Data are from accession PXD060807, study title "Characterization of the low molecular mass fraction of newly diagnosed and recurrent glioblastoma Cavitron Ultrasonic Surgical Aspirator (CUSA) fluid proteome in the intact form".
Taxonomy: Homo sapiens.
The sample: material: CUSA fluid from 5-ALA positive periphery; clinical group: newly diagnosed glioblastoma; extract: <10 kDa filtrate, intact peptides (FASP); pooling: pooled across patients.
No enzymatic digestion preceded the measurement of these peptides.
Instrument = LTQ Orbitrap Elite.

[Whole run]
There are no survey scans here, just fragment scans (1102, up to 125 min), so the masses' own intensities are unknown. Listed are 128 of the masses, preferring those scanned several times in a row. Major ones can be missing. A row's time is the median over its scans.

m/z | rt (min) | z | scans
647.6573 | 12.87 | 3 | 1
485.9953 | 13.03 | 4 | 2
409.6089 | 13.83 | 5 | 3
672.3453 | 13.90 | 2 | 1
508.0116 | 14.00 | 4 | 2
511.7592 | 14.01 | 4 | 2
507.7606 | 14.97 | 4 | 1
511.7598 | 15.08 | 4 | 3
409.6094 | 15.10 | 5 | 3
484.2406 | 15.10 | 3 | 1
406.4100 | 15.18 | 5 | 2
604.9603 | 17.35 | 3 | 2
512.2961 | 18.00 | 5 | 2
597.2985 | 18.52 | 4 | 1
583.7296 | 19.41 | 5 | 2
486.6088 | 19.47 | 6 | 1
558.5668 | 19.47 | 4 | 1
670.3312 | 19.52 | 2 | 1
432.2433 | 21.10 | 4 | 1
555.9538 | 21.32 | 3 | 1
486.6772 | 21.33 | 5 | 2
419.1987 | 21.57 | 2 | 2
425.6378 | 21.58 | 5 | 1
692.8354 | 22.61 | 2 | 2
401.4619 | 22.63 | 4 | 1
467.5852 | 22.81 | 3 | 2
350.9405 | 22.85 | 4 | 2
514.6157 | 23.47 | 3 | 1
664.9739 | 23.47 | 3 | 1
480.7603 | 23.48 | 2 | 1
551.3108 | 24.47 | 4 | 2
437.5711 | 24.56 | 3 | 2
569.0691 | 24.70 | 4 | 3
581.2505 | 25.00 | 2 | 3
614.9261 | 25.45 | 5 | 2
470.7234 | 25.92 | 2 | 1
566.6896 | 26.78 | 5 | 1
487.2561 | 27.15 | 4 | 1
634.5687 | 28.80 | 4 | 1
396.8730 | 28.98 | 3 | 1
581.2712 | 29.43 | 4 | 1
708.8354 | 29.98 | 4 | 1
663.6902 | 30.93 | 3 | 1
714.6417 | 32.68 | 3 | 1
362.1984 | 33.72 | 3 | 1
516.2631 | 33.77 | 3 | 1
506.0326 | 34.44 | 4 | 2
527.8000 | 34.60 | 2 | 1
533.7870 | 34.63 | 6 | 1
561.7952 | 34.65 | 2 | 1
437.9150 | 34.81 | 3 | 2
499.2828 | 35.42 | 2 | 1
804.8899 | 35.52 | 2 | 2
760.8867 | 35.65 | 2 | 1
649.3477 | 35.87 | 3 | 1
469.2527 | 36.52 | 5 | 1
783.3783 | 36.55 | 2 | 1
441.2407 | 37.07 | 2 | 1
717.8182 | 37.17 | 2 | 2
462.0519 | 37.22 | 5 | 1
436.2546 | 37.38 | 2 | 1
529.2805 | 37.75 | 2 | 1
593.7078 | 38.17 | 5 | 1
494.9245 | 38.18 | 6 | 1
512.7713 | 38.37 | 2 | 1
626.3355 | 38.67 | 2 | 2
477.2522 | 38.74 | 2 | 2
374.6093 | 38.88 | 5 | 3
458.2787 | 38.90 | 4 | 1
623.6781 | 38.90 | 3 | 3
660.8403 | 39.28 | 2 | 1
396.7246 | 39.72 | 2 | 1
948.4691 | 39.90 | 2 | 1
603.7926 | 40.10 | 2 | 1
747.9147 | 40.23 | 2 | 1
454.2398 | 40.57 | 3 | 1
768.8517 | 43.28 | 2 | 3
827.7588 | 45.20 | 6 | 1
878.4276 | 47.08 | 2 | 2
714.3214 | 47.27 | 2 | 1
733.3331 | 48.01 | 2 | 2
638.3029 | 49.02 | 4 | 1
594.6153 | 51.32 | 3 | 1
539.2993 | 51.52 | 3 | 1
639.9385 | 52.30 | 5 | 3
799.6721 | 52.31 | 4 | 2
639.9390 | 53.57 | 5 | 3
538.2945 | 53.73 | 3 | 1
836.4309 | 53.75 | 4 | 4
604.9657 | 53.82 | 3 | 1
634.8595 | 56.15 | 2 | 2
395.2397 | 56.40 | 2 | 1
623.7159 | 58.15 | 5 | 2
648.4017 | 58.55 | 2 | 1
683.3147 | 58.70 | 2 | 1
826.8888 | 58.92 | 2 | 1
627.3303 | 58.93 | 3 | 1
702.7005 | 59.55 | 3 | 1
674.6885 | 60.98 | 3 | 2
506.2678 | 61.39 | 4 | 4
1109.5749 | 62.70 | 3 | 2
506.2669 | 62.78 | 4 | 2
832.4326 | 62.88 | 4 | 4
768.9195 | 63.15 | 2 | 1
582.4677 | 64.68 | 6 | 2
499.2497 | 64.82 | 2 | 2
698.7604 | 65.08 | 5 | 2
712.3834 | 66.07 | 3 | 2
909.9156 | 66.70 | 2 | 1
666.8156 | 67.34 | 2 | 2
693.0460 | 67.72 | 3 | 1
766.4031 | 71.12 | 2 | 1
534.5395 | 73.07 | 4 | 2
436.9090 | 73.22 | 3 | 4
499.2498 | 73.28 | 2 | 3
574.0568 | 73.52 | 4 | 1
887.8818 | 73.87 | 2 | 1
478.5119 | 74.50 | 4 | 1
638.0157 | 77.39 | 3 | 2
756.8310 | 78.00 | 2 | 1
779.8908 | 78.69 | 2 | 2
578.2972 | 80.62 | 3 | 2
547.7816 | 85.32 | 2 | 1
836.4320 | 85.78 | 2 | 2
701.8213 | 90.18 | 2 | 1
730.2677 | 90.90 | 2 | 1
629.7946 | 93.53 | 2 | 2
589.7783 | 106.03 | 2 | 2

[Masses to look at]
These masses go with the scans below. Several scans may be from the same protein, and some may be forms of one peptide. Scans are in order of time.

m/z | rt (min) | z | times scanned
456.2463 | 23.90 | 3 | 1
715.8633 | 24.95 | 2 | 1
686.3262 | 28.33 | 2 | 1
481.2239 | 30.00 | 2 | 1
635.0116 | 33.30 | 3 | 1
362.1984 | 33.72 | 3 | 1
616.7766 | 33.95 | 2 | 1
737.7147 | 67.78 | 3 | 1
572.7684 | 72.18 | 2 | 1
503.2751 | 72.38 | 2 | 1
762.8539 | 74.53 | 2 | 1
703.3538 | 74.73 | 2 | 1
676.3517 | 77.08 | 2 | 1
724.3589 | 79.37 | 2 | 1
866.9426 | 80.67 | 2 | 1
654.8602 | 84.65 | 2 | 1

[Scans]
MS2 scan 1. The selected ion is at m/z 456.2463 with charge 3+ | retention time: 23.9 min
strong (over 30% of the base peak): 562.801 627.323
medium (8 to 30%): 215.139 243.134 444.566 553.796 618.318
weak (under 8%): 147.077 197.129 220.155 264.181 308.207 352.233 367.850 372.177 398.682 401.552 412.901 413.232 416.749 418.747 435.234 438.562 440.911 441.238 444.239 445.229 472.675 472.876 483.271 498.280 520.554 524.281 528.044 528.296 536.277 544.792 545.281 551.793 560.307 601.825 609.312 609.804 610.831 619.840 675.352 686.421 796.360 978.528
Fragment assignments: 147.08 is y1 +Q; 416.75 is y7++; 498.28 is y8++ +Y; 562.80 is y9++ +E; 627.32 is y10++ +E; 243.13 is b2 +LE; 372.18 is b3 +E; 560.31 is b9++; 610.83 is b10++ +T; 978.53 is y8-NH3; 553.80 is y9-H2O++; 618.32 is y10-H2O++; 551.79 is b9-NH3++; 601.83 is b10-H2O++; 215.14 is a2
Top hit: LEEYTKKLNTQ
Probability correct: 99%
From: Apolipoprotein A-I (APOA1, P02647)

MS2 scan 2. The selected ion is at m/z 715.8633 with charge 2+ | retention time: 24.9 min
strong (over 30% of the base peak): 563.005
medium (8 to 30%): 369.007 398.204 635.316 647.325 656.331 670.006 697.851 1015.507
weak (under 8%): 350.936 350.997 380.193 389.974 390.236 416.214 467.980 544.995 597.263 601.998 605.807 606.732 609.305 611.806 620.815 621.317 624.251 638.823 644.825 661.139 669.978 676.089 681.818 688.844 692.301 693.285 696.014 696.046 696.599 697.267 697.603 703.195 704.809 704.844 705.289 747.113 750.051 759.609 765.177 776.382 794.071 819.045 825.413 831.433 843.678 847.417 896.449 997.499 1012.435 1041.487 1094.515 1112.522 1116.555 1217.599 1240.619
Fragment assignments: 390.24 is y4; 776.38 is y8; 847.42 is y9 +A; 1015.51 is y11 +PA; 1116.56 is y12 +T; 1217.60 is y13 +T; 609.31 is y13++; 644.83 is y14++ +A; 416.21 is b5; 1041.49 is b12; 1112.52 is b13 +A; 1240.62 is b14 +K; 620.82 is b14++; 656.33 is b15++ +A; 997.50 is y11-H2O; 398.20 is b5-H2O; 1094.52 is b13-H2O; 611.81 is b14-H2O++; 621.32 is b14++ M+1
Top hit: AAATTPAAEDAAAKAT
Probability correct: 99%
From: Neuromodulin (GAP43, P17677)

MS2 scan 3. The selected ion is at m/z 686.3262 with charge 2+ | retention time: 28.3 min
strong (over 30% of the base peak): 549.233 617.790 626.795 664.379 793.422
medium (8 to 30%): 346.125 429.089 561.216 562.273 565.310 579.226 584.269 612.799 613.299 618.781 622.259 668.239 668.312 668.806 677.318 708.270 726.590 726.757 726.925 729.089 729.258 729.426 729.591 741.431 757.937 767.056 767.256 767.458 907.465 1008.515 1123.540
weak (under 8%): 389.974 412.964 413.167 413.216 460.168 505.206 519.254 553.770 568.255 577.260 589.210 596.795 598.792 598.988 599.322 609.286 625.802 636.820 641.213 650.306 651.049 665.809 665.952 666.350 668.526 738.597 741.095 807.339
Fragment assignments: 579.23 is y5; 708.27 is y6 +E; 807.34 is y7 +V; 565.31 is b5; 664.38 is b6 +V; 793.42 is b7 +E; 907.47 is b8 +N; 1008.52 is b9 +T; 1123.54 is b10 +D; 562.27 is b10++; 626.80 is b11++ +E; 346.13 is y3-H2O; 561.22 is y5-H2O; 584.27 is y10-H2O++; 617.79 is b11-H2O++; 677.32 is parent-H2O++; 460.17 is internal-ENTD
Top hit: SVHQLVENTDET
Probability correct: 99%
From: Tubulin beta chain (TUBB, P07437) (or a close relative)

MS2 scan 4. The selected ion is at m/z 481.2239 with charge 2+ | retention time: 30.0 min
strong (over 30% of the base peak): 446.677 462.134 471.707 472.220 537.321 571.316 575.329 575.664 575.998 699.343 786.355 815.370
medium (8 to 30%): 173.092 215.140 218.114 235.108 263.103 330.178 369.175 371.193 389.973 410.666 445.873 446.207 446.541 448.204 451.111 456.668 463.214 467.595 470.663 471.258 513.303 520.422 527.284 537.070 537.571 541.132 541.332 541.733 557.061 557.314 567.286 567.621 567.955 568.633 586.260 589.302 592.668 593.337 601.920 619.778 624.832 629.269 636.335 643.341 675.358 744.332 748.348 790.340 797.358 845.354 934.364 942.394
Fragment assignments: 218.11 is y2 +AQ; 586.26 is y6; 699.34 is y7 +L; 263.10 is b2 +FD; 744.33 is b7; 815.37 is b8 +A; 797.36 is b8-H2O; 235.11 is a2; 472.22 is parent-H2O++
Top hit: FDLSHGSAQ
Probability correct: 98%
From: Hemoglobin subunit alpha (HBA1, P69905) (or a close relative)

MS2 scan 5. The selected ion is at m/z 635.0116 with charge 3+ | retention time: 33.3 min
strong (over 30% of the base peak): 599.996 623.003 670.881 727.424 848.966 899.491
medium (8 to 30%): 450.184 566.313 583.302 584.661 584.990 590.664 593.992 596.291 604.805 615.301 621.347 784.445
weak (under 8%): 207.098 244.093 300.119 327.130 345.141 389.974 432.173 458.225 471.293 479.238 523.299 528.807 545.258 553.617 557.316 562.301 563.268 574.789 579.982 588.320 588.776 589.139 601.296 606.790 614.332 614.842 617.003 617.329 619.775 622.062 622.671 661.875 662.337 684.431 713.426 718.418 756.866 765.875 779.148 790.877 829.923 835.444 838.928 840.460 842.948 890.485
Fragment assignments: 207.10 is y2 +TS; 450.18 is y4 +NE; 563.27 is y5 +I; 662.34 is y6 +V; 838.93 is y15++; 684.43 is b6; 471.29 is b8++ +TR; 528.81 is b9++ +D; 557.32 is b10++ +G; 621.35 is b11++ +Q; 670.88 is b12++ +V; 727.42 is b13++ +I; 784.45 is b14++ +N; 848.97 is b15++ +E; 899.49 is b16++ +T; 432.17 is y4-H2O; 545.26 is y5-H2O; 601.30 is y11-H2O++; 765.88 is y14-H2O++; 829.92 is y15-H2O++; 661.88 is b12-H2O++; 718.42 is b13-H2O++; 840.46 is b15-NH3++; 890.49 is b16-H2O++; 244.09 is internal-NE; 327.13 is internal-NET-H2O; 345.14 is internal-NET; 458.23 is internal-INET
Top hit: LIKTVETRDGQVINETS
Probability correct: 99%
From: Vimentin (VIM, P08670)

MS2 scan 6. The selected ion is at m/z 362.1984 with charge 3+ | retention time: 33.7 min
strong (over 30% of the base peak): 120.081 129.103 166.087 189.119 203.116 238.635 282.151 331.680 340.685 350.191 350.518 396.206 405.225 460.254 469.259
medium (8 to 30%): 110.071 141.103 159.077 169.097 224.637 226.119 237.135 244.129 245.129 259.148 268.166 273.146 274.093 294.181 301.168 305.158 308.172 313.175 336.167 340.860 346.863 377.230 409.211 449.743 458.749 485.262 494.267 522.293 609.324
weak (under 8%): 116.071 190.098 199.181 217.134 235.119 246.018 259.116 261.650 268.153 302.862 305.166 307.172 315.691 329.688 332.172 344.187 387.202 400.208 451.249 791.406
Fragment assignments: 166.09 is y1 +F; 294.18 is y2 +K; 409.21 is y3 +D; 522.29 is y4 +L; 261.65 is y4++; 609.32 is y5 +S; 305.17 is y5++; 340.69 is y6++ +A; 458.75 is y8++ +VH; 494.27 is y9++ +A; 169.10 is b2 +PA; 268.17 is b3 +V; 405.23 is b4 +H; 203.12 is b4++; 238.64 is b5++ +A; 282.15 is b6++ +S; 791.41 is b8 +LD; 396.21 is b8++; 460.25 is b9++ +K; 331.68 is y6-H2O++; 332.17 is y6-NH3++; 400.21 is y7-H2O++; 449.74 is y8-H2O++; 485.26 is y9-H2O++; 273.15 is b6-H2O++; 329.69 is b7-H2O++; 387.20 is b8-H2O++; 451.25 is b9-H2O++; 141.10 is a2; 377.23 is a4; 159.08 is internal-AS; 237.14 is internal-VH; 244.13 is internal-DK; 308.17 is internal-AVH; 110.07 is Imm-H; 120.08 is Imm-F
Top hit: PAVHASLDKF
Probability correct: 99%
From: Hemoglobin subunit alpha (HBA1, P69905) (or a close relative)

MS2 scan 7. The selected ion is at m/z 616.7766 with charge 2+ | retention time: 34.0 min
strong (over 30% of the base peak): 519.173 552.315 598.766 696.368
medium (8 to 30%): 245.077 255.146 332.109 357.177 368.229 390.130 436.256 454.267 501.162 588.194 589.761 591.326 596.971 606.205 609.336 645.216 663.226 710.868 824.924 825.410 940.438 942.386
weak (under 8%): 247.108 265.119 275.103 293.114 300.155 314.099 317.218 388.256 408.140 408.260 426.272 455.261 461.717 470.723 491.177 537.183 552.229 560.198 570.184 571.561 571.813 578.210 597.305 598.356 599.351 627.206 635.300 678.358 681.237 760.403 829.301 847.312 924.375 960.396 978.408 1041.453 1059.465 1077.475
Fragment assignments: 255.15 is y2 +VH; 368.23 is y3 +I; 455.26 is y4 +S; 552.32 is y5 +P; 609.34 is y6 +G; 696.37 is y7 +S; 825.41 is y8 +E; 940.44 is y9 +D; 470.72 is y9++; 293.11 is b2 +EY; 408.14 is b3 +D; 537.18 is b4 +E; 681.24 is b6 +SG; 978.41 is b9 +PSI; 1077.48 is b10 +V; 591.33 is y6-H2O; 678.36 is y7-H2O; 461.72 is y9-H2O++; 275.10 is b2-H2O; 390.13 is b3-H2O; 519.17 is b4-H2O; 606.21 is b5-H2O; 663.23 is b6-H2O; 847.31 is b8-H2O; 960.40 is b9-H2O; 1059.47 is b10-H2O; 265.12 is a2; 245.08 is internal-DE; 314.10 is internal-DES-H2O; 332.11 is internal-DES
Top hit: EYDESGPSIVH
Probability correct: 99%
From: Actin, cytoplasmic 1 (ACTB, P60709) (or a close relative)

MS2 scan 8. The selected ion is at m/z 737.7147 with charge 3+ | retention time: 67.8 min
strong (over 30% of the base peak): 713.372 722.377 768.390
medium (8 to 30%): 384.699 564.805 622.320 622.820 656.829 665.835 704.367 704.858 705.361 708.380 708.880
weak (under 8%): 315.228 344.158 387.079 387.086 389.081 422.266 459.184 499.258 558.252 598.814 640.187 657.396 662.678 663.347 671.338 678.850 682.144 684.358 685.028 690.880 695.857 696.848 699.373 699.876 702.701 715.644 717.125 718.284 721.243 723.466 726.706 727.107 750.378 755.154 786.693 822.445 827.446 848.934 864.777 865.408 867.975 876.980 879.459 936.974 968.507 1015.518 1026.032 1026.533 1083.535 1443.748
Fragment assignments: 344.16 is y3 +THS; 459.18 is y4 +D; 558.25 is y5 +V; 671.34 is y6 +L; 768.39 is y7 +P; 384.70 is y7++; 968.51 is y9 +SL; 1083.54 is y10 +D; 598.81 is y11++ +L; 848.93 is y15++; 1015.52 is b9; 564.81 is b10++ +L; 622.32 is b11++ +D; 665.84 is b12++ +S; 1443.75 is b13 +L; 722.38 is b13++; 827.45 is b15++ +PL; 876.98 is b16++ +V; 750.38 is y7-H2O; 499.26 is b9-H2O++; 656.83 is b12-H2O++; 713.37 is b13-H2O++; 867.98 is b16-H2O++; 663.35 is internal-PLVDTH; 622.82 is b11++ M+1
Top hit: SSLNLRETNLDSLPLVDTHS
Probability correct: 99%
From: Vimentin (VIM, P08670)

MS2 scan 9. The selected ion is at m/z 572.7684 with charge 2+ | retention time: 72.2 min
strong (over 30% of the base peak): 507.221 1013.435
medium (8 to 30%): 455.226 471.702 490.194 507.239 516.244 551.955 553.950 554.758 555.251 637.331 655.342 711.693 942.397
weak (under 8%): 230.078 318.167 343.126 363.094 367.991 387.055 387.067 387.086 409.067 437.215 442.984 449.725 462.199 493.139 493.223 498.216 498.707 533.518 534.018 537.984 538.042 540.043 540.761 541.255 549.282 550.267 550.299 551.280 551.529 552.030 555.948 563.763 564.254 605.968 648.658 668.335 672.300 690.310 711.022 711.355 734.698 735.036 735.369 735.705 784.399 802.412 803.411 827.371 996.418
Fragment assignments: 318.17 is y3 +DAL; 455.23 is y4 +H; 655.34 is y6 +SL; 802.41 is y7 +F; 516.24 is y9++ +DN; 343.13 is b3 +(ac)-ADN; 490.19 is b4 +F; 690.31 is b6 +SL; 827.37 is b7 +H; 942.40 is b8 +D; 471.70 is b8++; 1013.44 is b9 +A; 507.22 is b9++; 437.22 is y4-H2O; 550.30 is y5-H2O; 637.33 is y6-H2O; 784.40 is y7-H2O; 449.73 is y8-H2O++; 507.24 is y9-H2O++; 672.30 is b6-H2O; 498.22 is b9-H2O++; 498.71 is b9-NH3++; 462.20 is a4; 563.76 is parent-H2O++; 564.25 is parent-NH3++; 230.08 is internal-DN
Top hit: (ac)-ADNFSLHDAL
Probability correct: 99%
From: Galectin-3 (LGALS3, P17931)

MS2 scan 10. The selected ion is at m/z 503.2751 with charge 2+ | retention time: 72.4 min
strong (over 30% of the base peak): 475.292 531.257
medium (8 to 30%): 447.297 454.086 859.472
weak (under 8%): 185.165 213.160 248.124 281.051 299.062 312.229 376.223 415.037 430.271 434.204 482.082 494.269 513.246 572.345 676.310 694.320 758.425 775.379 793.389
Fragment assignments: 248.12 is y2 +TQ; 434.20 is y3 +W; 531.26 is y4 +P; 694.32 is y5 +Y; 793.39 is y6 +V; 213.16 is b2 +LV; 312.23 is b3 +V; 475.29 is b4 +Y; 572.35 is b5 +P; 758.43 is b6 +W; 859.47 is b7 +T; 513.25 is y4-H2O; 676.31 is y5-H2O; 775.38 is y6-H2O; 185.17 is a2; 447.30 is a4; 494.27 is parent-H2O++
Top hit: LVVYPWTQ
Probability correct: 99%
From: Hemoglobin subunit beta (HBB, P68871) (or a close relative)

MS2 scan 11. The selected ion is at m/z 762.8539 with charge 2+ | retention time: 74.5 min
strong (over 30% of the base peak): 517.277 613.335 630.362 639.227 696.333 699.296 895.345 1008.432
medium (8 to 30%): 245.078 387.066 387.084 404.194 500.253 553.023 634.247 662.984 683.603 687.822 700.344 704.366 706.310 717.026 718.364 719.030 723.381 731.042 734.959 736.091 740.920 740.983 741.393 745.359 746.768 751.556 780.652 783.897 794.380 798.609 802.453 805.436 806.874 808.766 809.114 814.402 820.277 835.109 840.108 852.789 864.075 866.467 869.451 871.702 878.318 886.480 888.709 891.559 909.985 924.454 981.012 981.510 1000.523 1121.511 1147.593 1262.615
Fragment assignments: 639.23 is y5; 895.35 is y7 +QQ; 1008.43 is y8 +L; 1121.51 is y9 +L; 404.19 is b4; 517.28 is b5 +L; 630.36 is b6 +L; 886.48 is b8 +QQ; 1000.52 is b9 +N; 1147.59 is b10 +F; 1262.62 is b11 +D; 245.08 is y2-H2O; 878.32 is y7-NH3; 500.25 is b5-NH3; 613.34 is b6-NH3; 741.39 is b7-NH3; 869.45 is b8-NH3
Top hit: AANFLLQQNFDED
Probability correct: 99%
From: UV excision repair protein RAD23 homolog B (RAD23B, P54727)

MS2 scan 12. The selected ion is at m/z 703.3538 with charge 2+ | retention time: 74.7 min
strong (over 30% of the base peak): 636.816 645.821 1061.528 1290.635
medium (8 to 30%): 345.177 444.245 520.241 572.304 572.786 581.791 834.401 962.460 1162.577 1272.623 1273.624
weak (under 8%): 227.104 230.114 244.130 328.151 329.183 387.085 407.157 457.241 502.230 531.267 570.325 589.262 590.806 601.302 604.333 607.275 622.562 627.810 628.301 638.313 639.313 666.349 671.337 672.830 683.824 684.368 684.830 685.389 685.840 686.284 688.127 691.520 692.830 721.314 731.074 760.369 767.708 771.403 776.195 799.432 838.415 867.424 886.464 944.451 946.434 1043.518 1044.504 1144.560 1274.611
Fragment assignments: 244.13 is y2 +QP; 345.18 is y3 +T; 444.25 is y4 +V; 572.30 is y5 +Q; 685.39 is y6 +L; 799.43 is y7 +N; 886.46 is y8 +S; 407.16 is b4; 520.24 is b5 +L; 607.28 is b6 +S; 721.31 is b7 +N; 834.40 is b8 +L; 962.46 is b9 +Q; 1061.53 is b10 +V; 1162.58 is b11 +T; 1290.64 is b12 +Q; 227.10 is y2-NH3; 328.15 is y3-NH3; 502.23 is b5-H2O; 589.26 is b6-H2O; 944.45 is b9-H2O; 1043.52 is b10-H2O; 1044.50 is b10-NH3; 1144.56 is b11-H2O; 1272.62 is b12-H2O; 230.11 is internal-TQ; 329.18 is internal-QVT; 457.24 is internal-QVTQ; 1273.62 is b12-H2O M+1
Top hit: DFGSLSNLQVTQP
Probability correct: 99%
From: Small ribosomal subunit protein eS17 (RPS17, P08708)

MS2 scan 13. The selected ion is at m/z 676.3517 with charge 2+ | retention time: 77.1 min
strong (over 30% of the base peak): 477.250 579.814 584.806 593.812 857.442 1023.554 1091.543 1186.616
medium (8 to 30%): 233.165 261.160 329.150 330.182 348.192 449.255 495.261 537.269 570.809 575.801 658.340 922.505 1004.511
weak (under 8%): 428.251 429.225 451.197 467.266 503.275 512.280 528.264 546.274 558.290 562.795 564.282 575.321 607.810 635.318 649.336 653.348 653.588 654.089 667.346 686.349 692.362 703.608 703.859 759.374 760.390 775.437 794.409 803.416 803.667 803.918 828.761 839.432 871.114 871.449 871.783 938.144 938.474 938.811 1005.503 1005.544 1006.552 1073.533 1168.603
Fragment assignments: 329.15 is y2 +YF; 558.29 is y4 +KT; 760.39 is y6 +TT; 857.44 is y7 +P; 429.23 is y7++; 1004.51 is y8 +F; 1091.54 is y9 +S; 546.27 is y9++; 261.16 is b2 +FL; 348.19 is b3 +S; 495.26 is b4 +F; 794.41 is b7 +PTT; 922.51 is b8 +K; 1023.55 is b9 +T; 512.28 is b9++; 1186.62 is b10 +Y; 593.81 is b10++; 839.43 is y7-H2O; 1073.53 is y9-H2O; 537.27 is y9-H2O++; 330.18 is b3-H2O; 477.25 is b4-H2O; 1005.54 is b9-H2O; 503.28 is b9-H2O++; 1168.60 is b10-H2O; 584.81 is b10-H2O++; 233.17 is a2; 467.27 is a4; 667.35 is parent-H2O++; 428.25 is internal-PTTK; 692.36 is internal-PTTKTY; 1006.55 is b9-H2O M+1
Top hit: FLSFPTTKTYF
Probability correct: 99%
From: Hemoglobin subunit alpha (HBA1, P69905) (or a close relative)

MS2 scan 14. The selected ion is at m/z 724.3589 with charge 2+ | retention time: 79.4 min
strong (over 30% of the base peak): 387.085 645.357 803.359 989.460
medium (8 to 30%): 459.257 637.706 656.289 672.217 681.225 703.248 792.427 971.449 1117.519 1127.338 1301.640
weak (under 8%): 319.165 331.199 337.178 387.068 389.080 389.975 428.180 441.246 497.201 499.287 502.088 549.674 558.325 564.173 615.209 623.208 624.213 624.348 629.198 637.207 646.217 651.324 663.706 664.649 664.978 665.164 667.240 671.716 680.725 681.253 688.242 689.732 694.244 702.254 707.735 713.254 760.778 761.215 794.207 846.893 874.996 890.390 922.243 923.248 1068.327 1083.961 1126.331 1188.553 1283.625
Fragment assignments: 331.20 is y3 +ALQ; 459.26 is y4 +Q; 558.33 is y5 +V; 645.36 is y6 +S; 792.43 is y7 +F; 428.18 is b5; 656.29 is b7 +DL; 803.36 is b8 +F; 890.39 is b9 +S; 989.46 is b10 +V; 1117.52 is b11 +Q; 1188.55 is b12 +A; 1301.64 is b13 +L; 441.25 is y4-H2O; 971.45 is b10-H2O; 1283.63 is b13-H2O
Top hit: ADPGSDLFSVQALQ
Probability correct: 99%
From: Spectrin alpha chain, erythrocytic 1 (SPTA1, P02549)

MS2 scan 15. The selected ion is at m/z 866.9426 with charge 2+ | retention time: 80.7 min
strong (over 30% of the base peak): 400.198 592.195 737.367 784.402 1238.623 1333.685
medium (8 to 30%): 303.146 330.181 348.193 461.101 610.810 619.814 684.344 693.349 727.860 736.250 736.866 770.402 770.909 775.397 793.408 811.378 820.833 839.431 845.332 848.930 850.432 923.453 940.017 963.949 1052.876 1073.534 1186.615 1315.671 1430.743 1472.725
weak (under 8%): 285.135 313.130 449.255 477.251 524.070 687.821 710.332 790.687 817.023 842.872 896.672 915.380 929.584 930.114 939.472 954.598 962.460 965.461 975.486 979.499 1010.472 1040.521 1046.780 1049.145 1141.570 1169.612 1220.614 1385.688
Compared with scan 13, the neutral mass is about 381.18 Da heavier. Shared peaks include scan 13's b3 and b10. Shifted by that mass, divided by the ion's charge: that scan's b10++ to 784.40 (b13++ here), y2 to 710.33 (y5 here), y4 to 939.47 (y7 here), y6 to 1141.57 (y9 here), y7 to 1238.62 (y10 here).
Fragment assignments: 303.15 is y2 +HF; 400.20 is y3 +P; 710.33 is y5 +YF; 811.38 is y6 +T; 939.47 is y7 +K; 1040.52 is y8 +T; 1141.57 is y9 +T; 1238.62 is y10 +P; 619.81 is y10++; 1385.69 is y11 +F; 1472.73 is y12 +S; 736.87 is y12++; 793.41 is y13++ +L; 348.19 is b3 +FLS; 1186.62 is b10; 1333.69 is b11 +F; 1430.74 is b12 +P; 784.40 is b13++ +H; 285.14 is y2-H2O; 1220.61 is y10-H2O; 610.81 is y10-H2O++; 684.34 is y11-H2O++; 727.86 is y12-H2O++; 330.18 is b3-H2O; 477.25 is b4-H2O; 1315.67 is b11-H2O; 775.40 is b13-H2O++; 737.37 is y12++ M+1
Top hit: FLSFPTTKTYFPHF
Probability correct: 99%
From: Hemoglobin subunit alpha (HBA1, P69905) (or a close relative)

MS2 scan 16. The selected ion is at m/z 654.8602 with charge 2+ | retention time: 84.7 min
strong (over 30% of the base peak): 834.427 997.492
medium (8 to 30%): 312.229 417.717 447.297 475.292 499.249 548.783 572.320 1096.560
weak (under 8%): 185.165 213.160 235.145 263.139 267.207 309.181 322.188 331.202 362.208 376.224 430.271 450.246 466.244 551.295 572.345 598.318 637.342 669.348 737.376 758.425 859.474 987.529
Fragment assignments: nothing assigned
Top hit: unidentified

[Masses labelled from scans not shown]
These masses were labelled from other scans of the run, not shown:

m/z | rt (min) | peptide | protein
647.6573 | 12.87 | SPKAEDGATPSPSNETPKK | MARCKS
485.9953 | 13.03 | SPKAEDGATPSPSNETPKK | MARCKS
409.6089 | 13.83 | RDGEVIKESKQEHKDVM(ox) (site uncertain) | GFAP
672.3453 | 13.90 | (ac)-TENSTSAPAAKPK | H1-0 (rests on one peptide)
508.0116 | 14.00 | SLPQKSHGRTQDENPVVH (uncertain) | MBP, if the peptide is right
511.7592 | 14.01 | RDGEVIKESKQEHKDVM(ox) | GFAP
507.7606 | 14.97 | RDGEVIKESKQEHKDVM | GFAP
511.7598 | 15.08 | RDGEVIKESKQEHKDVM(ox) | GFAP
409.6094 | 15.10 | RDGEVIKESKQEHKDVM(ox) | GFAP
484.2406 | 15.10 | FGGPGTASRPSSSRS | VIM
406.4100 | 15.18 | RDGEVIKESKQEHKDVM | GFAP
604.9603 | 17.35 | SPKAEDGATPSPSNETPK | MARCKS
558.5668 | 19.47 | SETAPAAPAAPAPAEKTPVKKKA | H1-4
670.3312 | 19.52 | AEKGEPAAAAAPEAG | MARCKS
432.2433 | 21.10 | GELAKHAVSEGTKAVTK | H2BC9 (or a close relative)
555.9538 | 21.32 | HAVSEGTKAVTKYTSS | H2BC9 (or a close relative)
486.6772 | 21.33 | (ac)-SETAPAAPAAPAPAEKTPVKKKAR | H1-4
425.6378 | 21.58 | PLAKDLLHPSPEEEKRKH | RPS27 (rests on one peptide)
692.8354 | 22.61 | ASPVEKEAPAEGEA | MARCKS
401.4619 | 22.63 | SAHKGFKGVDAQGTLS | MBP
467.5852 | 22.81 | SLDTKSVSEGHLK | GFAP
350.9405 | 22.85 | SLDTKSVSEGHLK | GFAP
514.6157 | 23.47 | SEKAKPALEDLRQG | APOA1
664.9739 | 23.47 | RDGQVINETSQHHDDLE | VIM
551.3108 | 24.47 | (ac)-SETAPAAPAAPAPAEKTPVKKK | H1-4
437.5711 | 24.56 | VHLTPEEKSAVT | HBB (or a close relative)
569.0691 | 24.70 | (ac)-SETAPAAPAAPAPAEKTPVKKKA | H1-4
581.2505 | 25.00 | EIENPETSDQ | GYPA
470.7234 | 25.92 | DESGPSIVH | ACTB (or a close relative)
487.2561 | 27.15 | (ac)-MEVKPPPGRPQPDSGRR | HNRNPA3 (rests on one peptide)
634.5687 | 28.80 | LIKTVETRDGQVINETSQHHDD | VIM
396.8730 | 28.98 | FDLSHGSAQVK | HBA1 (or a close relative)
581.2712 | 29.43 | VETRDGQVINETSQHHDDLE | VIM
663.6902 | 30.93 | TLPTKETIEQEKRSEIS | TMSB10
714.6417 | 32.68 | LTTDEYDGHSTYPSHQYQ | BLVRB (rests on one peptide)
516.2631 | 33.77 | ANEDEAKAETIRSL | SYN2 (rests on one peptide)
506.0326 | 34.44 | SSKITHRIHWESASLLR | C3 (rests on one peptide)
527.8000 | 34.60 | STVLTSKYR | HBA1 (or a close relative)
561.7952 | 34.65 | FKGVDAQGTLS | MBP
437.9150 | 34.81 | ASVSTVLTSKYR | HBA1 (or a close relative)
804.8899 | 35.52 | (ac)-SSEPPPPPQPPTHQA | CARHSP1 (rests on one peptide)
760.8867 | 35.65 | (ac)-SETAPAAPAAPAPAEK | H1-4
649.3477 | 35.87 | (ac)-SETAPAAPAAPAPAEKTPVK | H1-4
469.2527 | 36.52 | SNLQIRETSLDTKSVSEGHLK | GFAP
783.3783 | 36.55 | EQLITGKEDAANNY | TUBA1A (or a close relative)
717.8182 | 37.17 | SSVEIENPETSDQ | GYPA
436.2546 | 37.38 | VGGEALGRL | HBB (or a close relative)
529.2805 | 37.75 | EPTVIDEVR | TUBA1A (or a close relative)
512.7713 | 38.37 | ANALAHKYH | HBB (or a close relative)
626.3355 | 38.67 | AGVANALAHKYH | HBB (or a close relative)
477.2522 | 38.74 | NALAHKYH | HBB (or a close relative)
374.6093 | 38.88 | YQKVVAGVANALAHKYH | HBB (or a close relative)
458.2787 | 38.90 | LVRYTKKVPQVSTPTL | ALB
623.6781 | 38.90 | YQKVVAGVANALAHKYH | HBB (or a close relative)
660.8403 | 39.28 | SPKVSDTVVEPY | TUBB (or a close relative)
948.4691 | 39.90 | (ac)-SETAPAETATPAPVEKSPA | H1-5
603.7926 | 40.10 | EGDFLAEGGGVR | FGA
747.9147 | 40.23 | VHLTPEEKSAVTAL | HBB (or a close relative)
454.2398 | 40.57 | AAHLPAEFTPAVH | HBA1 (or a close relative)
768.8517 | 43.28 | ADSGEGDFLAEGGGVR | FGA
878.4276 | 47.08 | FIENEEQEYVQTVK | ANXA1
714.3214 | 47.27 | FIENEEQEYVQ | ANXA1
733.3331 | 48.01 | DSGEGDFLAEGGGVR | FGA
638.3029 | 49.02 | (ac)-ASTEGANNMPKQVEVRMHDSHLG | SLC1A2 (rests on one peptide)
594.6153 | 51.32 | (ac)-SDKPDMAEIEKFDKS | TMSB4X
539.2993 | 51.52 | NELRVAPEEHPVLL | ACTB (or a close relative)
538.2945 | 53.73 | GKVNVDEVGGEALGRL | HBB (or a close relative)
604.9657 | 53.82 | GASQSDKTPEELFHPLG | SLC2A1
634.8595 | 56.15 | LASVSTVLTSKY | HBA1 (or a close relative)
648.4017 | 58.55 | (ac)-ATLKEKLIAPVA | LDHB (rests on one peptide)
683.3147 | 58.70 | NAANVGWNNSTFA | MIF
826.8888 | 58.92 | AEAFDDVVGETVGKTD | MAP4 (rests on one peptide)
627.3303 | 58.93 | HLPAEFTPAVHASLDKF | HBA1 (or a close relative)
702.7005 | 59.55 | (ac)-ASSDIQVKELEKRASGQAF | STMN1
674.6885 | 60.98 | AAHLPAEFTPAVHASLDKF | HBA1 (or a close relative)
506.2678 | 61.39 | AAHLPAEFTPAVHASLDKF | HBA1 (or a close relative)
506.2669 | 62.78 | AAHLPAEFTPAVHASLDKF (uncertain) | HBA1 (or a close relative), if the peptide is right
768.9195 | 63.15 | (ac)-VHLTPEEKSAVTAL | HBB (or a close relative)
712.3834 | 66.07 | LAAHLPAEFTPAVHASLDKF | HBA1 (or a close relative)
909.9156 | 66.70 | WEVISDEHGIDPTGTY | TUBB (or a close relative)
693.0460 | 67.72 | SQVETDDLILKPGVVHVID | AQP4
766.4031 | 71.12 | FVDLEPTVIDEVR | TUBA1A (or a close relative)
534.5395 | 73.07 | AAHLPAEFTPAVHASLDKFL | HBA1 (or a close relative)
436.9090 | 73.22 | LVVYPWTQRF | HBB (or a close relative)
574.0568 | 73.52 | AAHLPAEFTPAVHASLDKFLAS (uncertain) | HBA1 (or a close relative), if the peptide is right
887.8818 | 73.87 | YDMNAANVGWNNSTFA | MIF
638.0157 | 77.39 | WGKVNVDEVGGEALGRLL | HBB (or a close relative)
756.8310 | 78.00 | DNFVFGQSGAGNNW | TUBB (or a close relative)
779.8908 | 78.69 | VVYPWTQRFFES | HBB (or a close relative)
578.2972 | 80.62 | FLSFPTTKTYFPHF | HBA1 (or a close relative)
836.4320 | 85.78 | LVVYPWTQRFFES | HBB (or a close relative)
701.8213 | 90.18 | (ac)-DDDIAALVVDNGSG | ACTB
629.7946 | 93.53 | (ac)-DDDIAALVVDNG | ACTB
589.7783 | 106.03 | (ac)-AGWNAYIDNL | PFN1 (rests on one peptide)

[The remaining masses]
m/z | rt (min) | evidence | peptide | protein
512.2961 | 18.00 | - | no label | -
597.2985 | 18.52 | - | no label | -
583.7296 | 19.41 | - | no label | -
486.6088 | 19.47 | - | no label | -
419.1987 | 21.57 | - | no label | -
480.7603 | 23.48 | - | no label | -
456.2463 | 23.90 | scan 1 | LEEYTKKLNTQ | APOA1
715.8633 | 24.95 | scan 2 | AAATTPAAEDAAAKAT | GAP43
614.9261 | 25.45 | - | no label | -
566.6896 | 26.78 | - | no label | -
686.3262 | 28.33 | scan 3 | SVHQLVENTDET | TUBB (or a close relative)
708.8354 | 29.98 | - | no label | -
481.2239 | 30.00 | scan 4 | FDLSHGSAQ | HBA1 (or a close relative)
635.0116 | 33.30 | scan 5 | LIKTVETRDGQVINETS | VIM
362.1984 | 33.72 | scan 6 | PAVHASLDKF | HBA1 (or a close relative)
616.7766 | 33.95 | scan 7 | EYDESGPSIVH | ACTB (or a close relative)
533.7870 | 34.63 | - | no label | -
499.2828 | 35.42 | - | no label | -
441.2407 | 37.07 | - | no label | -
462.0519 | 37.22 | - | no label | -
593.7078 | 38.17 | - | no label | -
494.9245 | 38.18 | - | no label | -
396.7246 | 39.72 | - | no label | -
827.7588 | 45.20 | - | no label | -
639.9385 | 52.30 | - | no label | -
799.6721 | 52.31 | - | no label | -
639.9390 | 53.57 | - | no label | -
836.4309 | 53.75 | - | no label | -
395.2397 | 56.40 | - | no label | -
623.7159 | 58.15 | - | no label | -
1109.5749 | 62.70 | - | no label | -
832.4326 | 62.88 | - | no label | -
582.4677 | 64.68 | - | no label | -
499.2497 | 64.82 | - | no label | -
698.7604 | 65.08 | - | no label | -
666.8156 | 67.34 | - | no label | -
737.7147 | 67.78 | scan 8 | SSLNLRETNLDSLPLVDTHS | VIM
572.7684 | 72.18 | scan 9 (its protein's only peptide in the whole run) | (ac)-ADNFSLHDAL | LGALS3 (rests on one peptide)
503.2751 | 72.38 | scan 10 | LVVYPWTQ | HBB (or a close relative)
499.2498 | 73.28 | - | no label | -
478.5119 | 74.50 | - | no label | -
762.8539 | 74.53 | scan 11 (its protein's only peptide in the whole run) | AANFLLQQNFDED | RAD23B (rests on one peptide)
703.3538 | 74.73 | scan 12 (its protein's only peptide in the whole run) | DFGSLSNLQVTQP | RPS17 (rests on one peptide)
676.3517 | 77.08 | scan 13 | FLSFPTTKTYF | HBA1 (or a close relative)
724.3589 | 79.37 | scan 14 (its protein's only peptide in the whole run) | ADPGSDLFSVQALQ | SPTA1 (rests on one peptide)
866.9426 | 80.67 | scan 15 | FLSFPTTKTYFPHF | HBA1 (or a close relative)
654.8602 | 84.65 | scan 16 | no label | -
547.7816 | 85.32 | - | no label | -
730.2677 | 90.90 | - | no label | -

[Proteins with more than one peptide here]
- Scans 4, 6, 13 and 15: 4 peptides of Hemoglobin subunit alpha (HBA1, P69905). These scans cover residues 34-55 and 120-129 of its 142 residues.
- Scans 5 and 8: 2 peptides of Vimentin (VIM, P08670). These scans cover residues 419-438 and 443-459 of its 466 residues.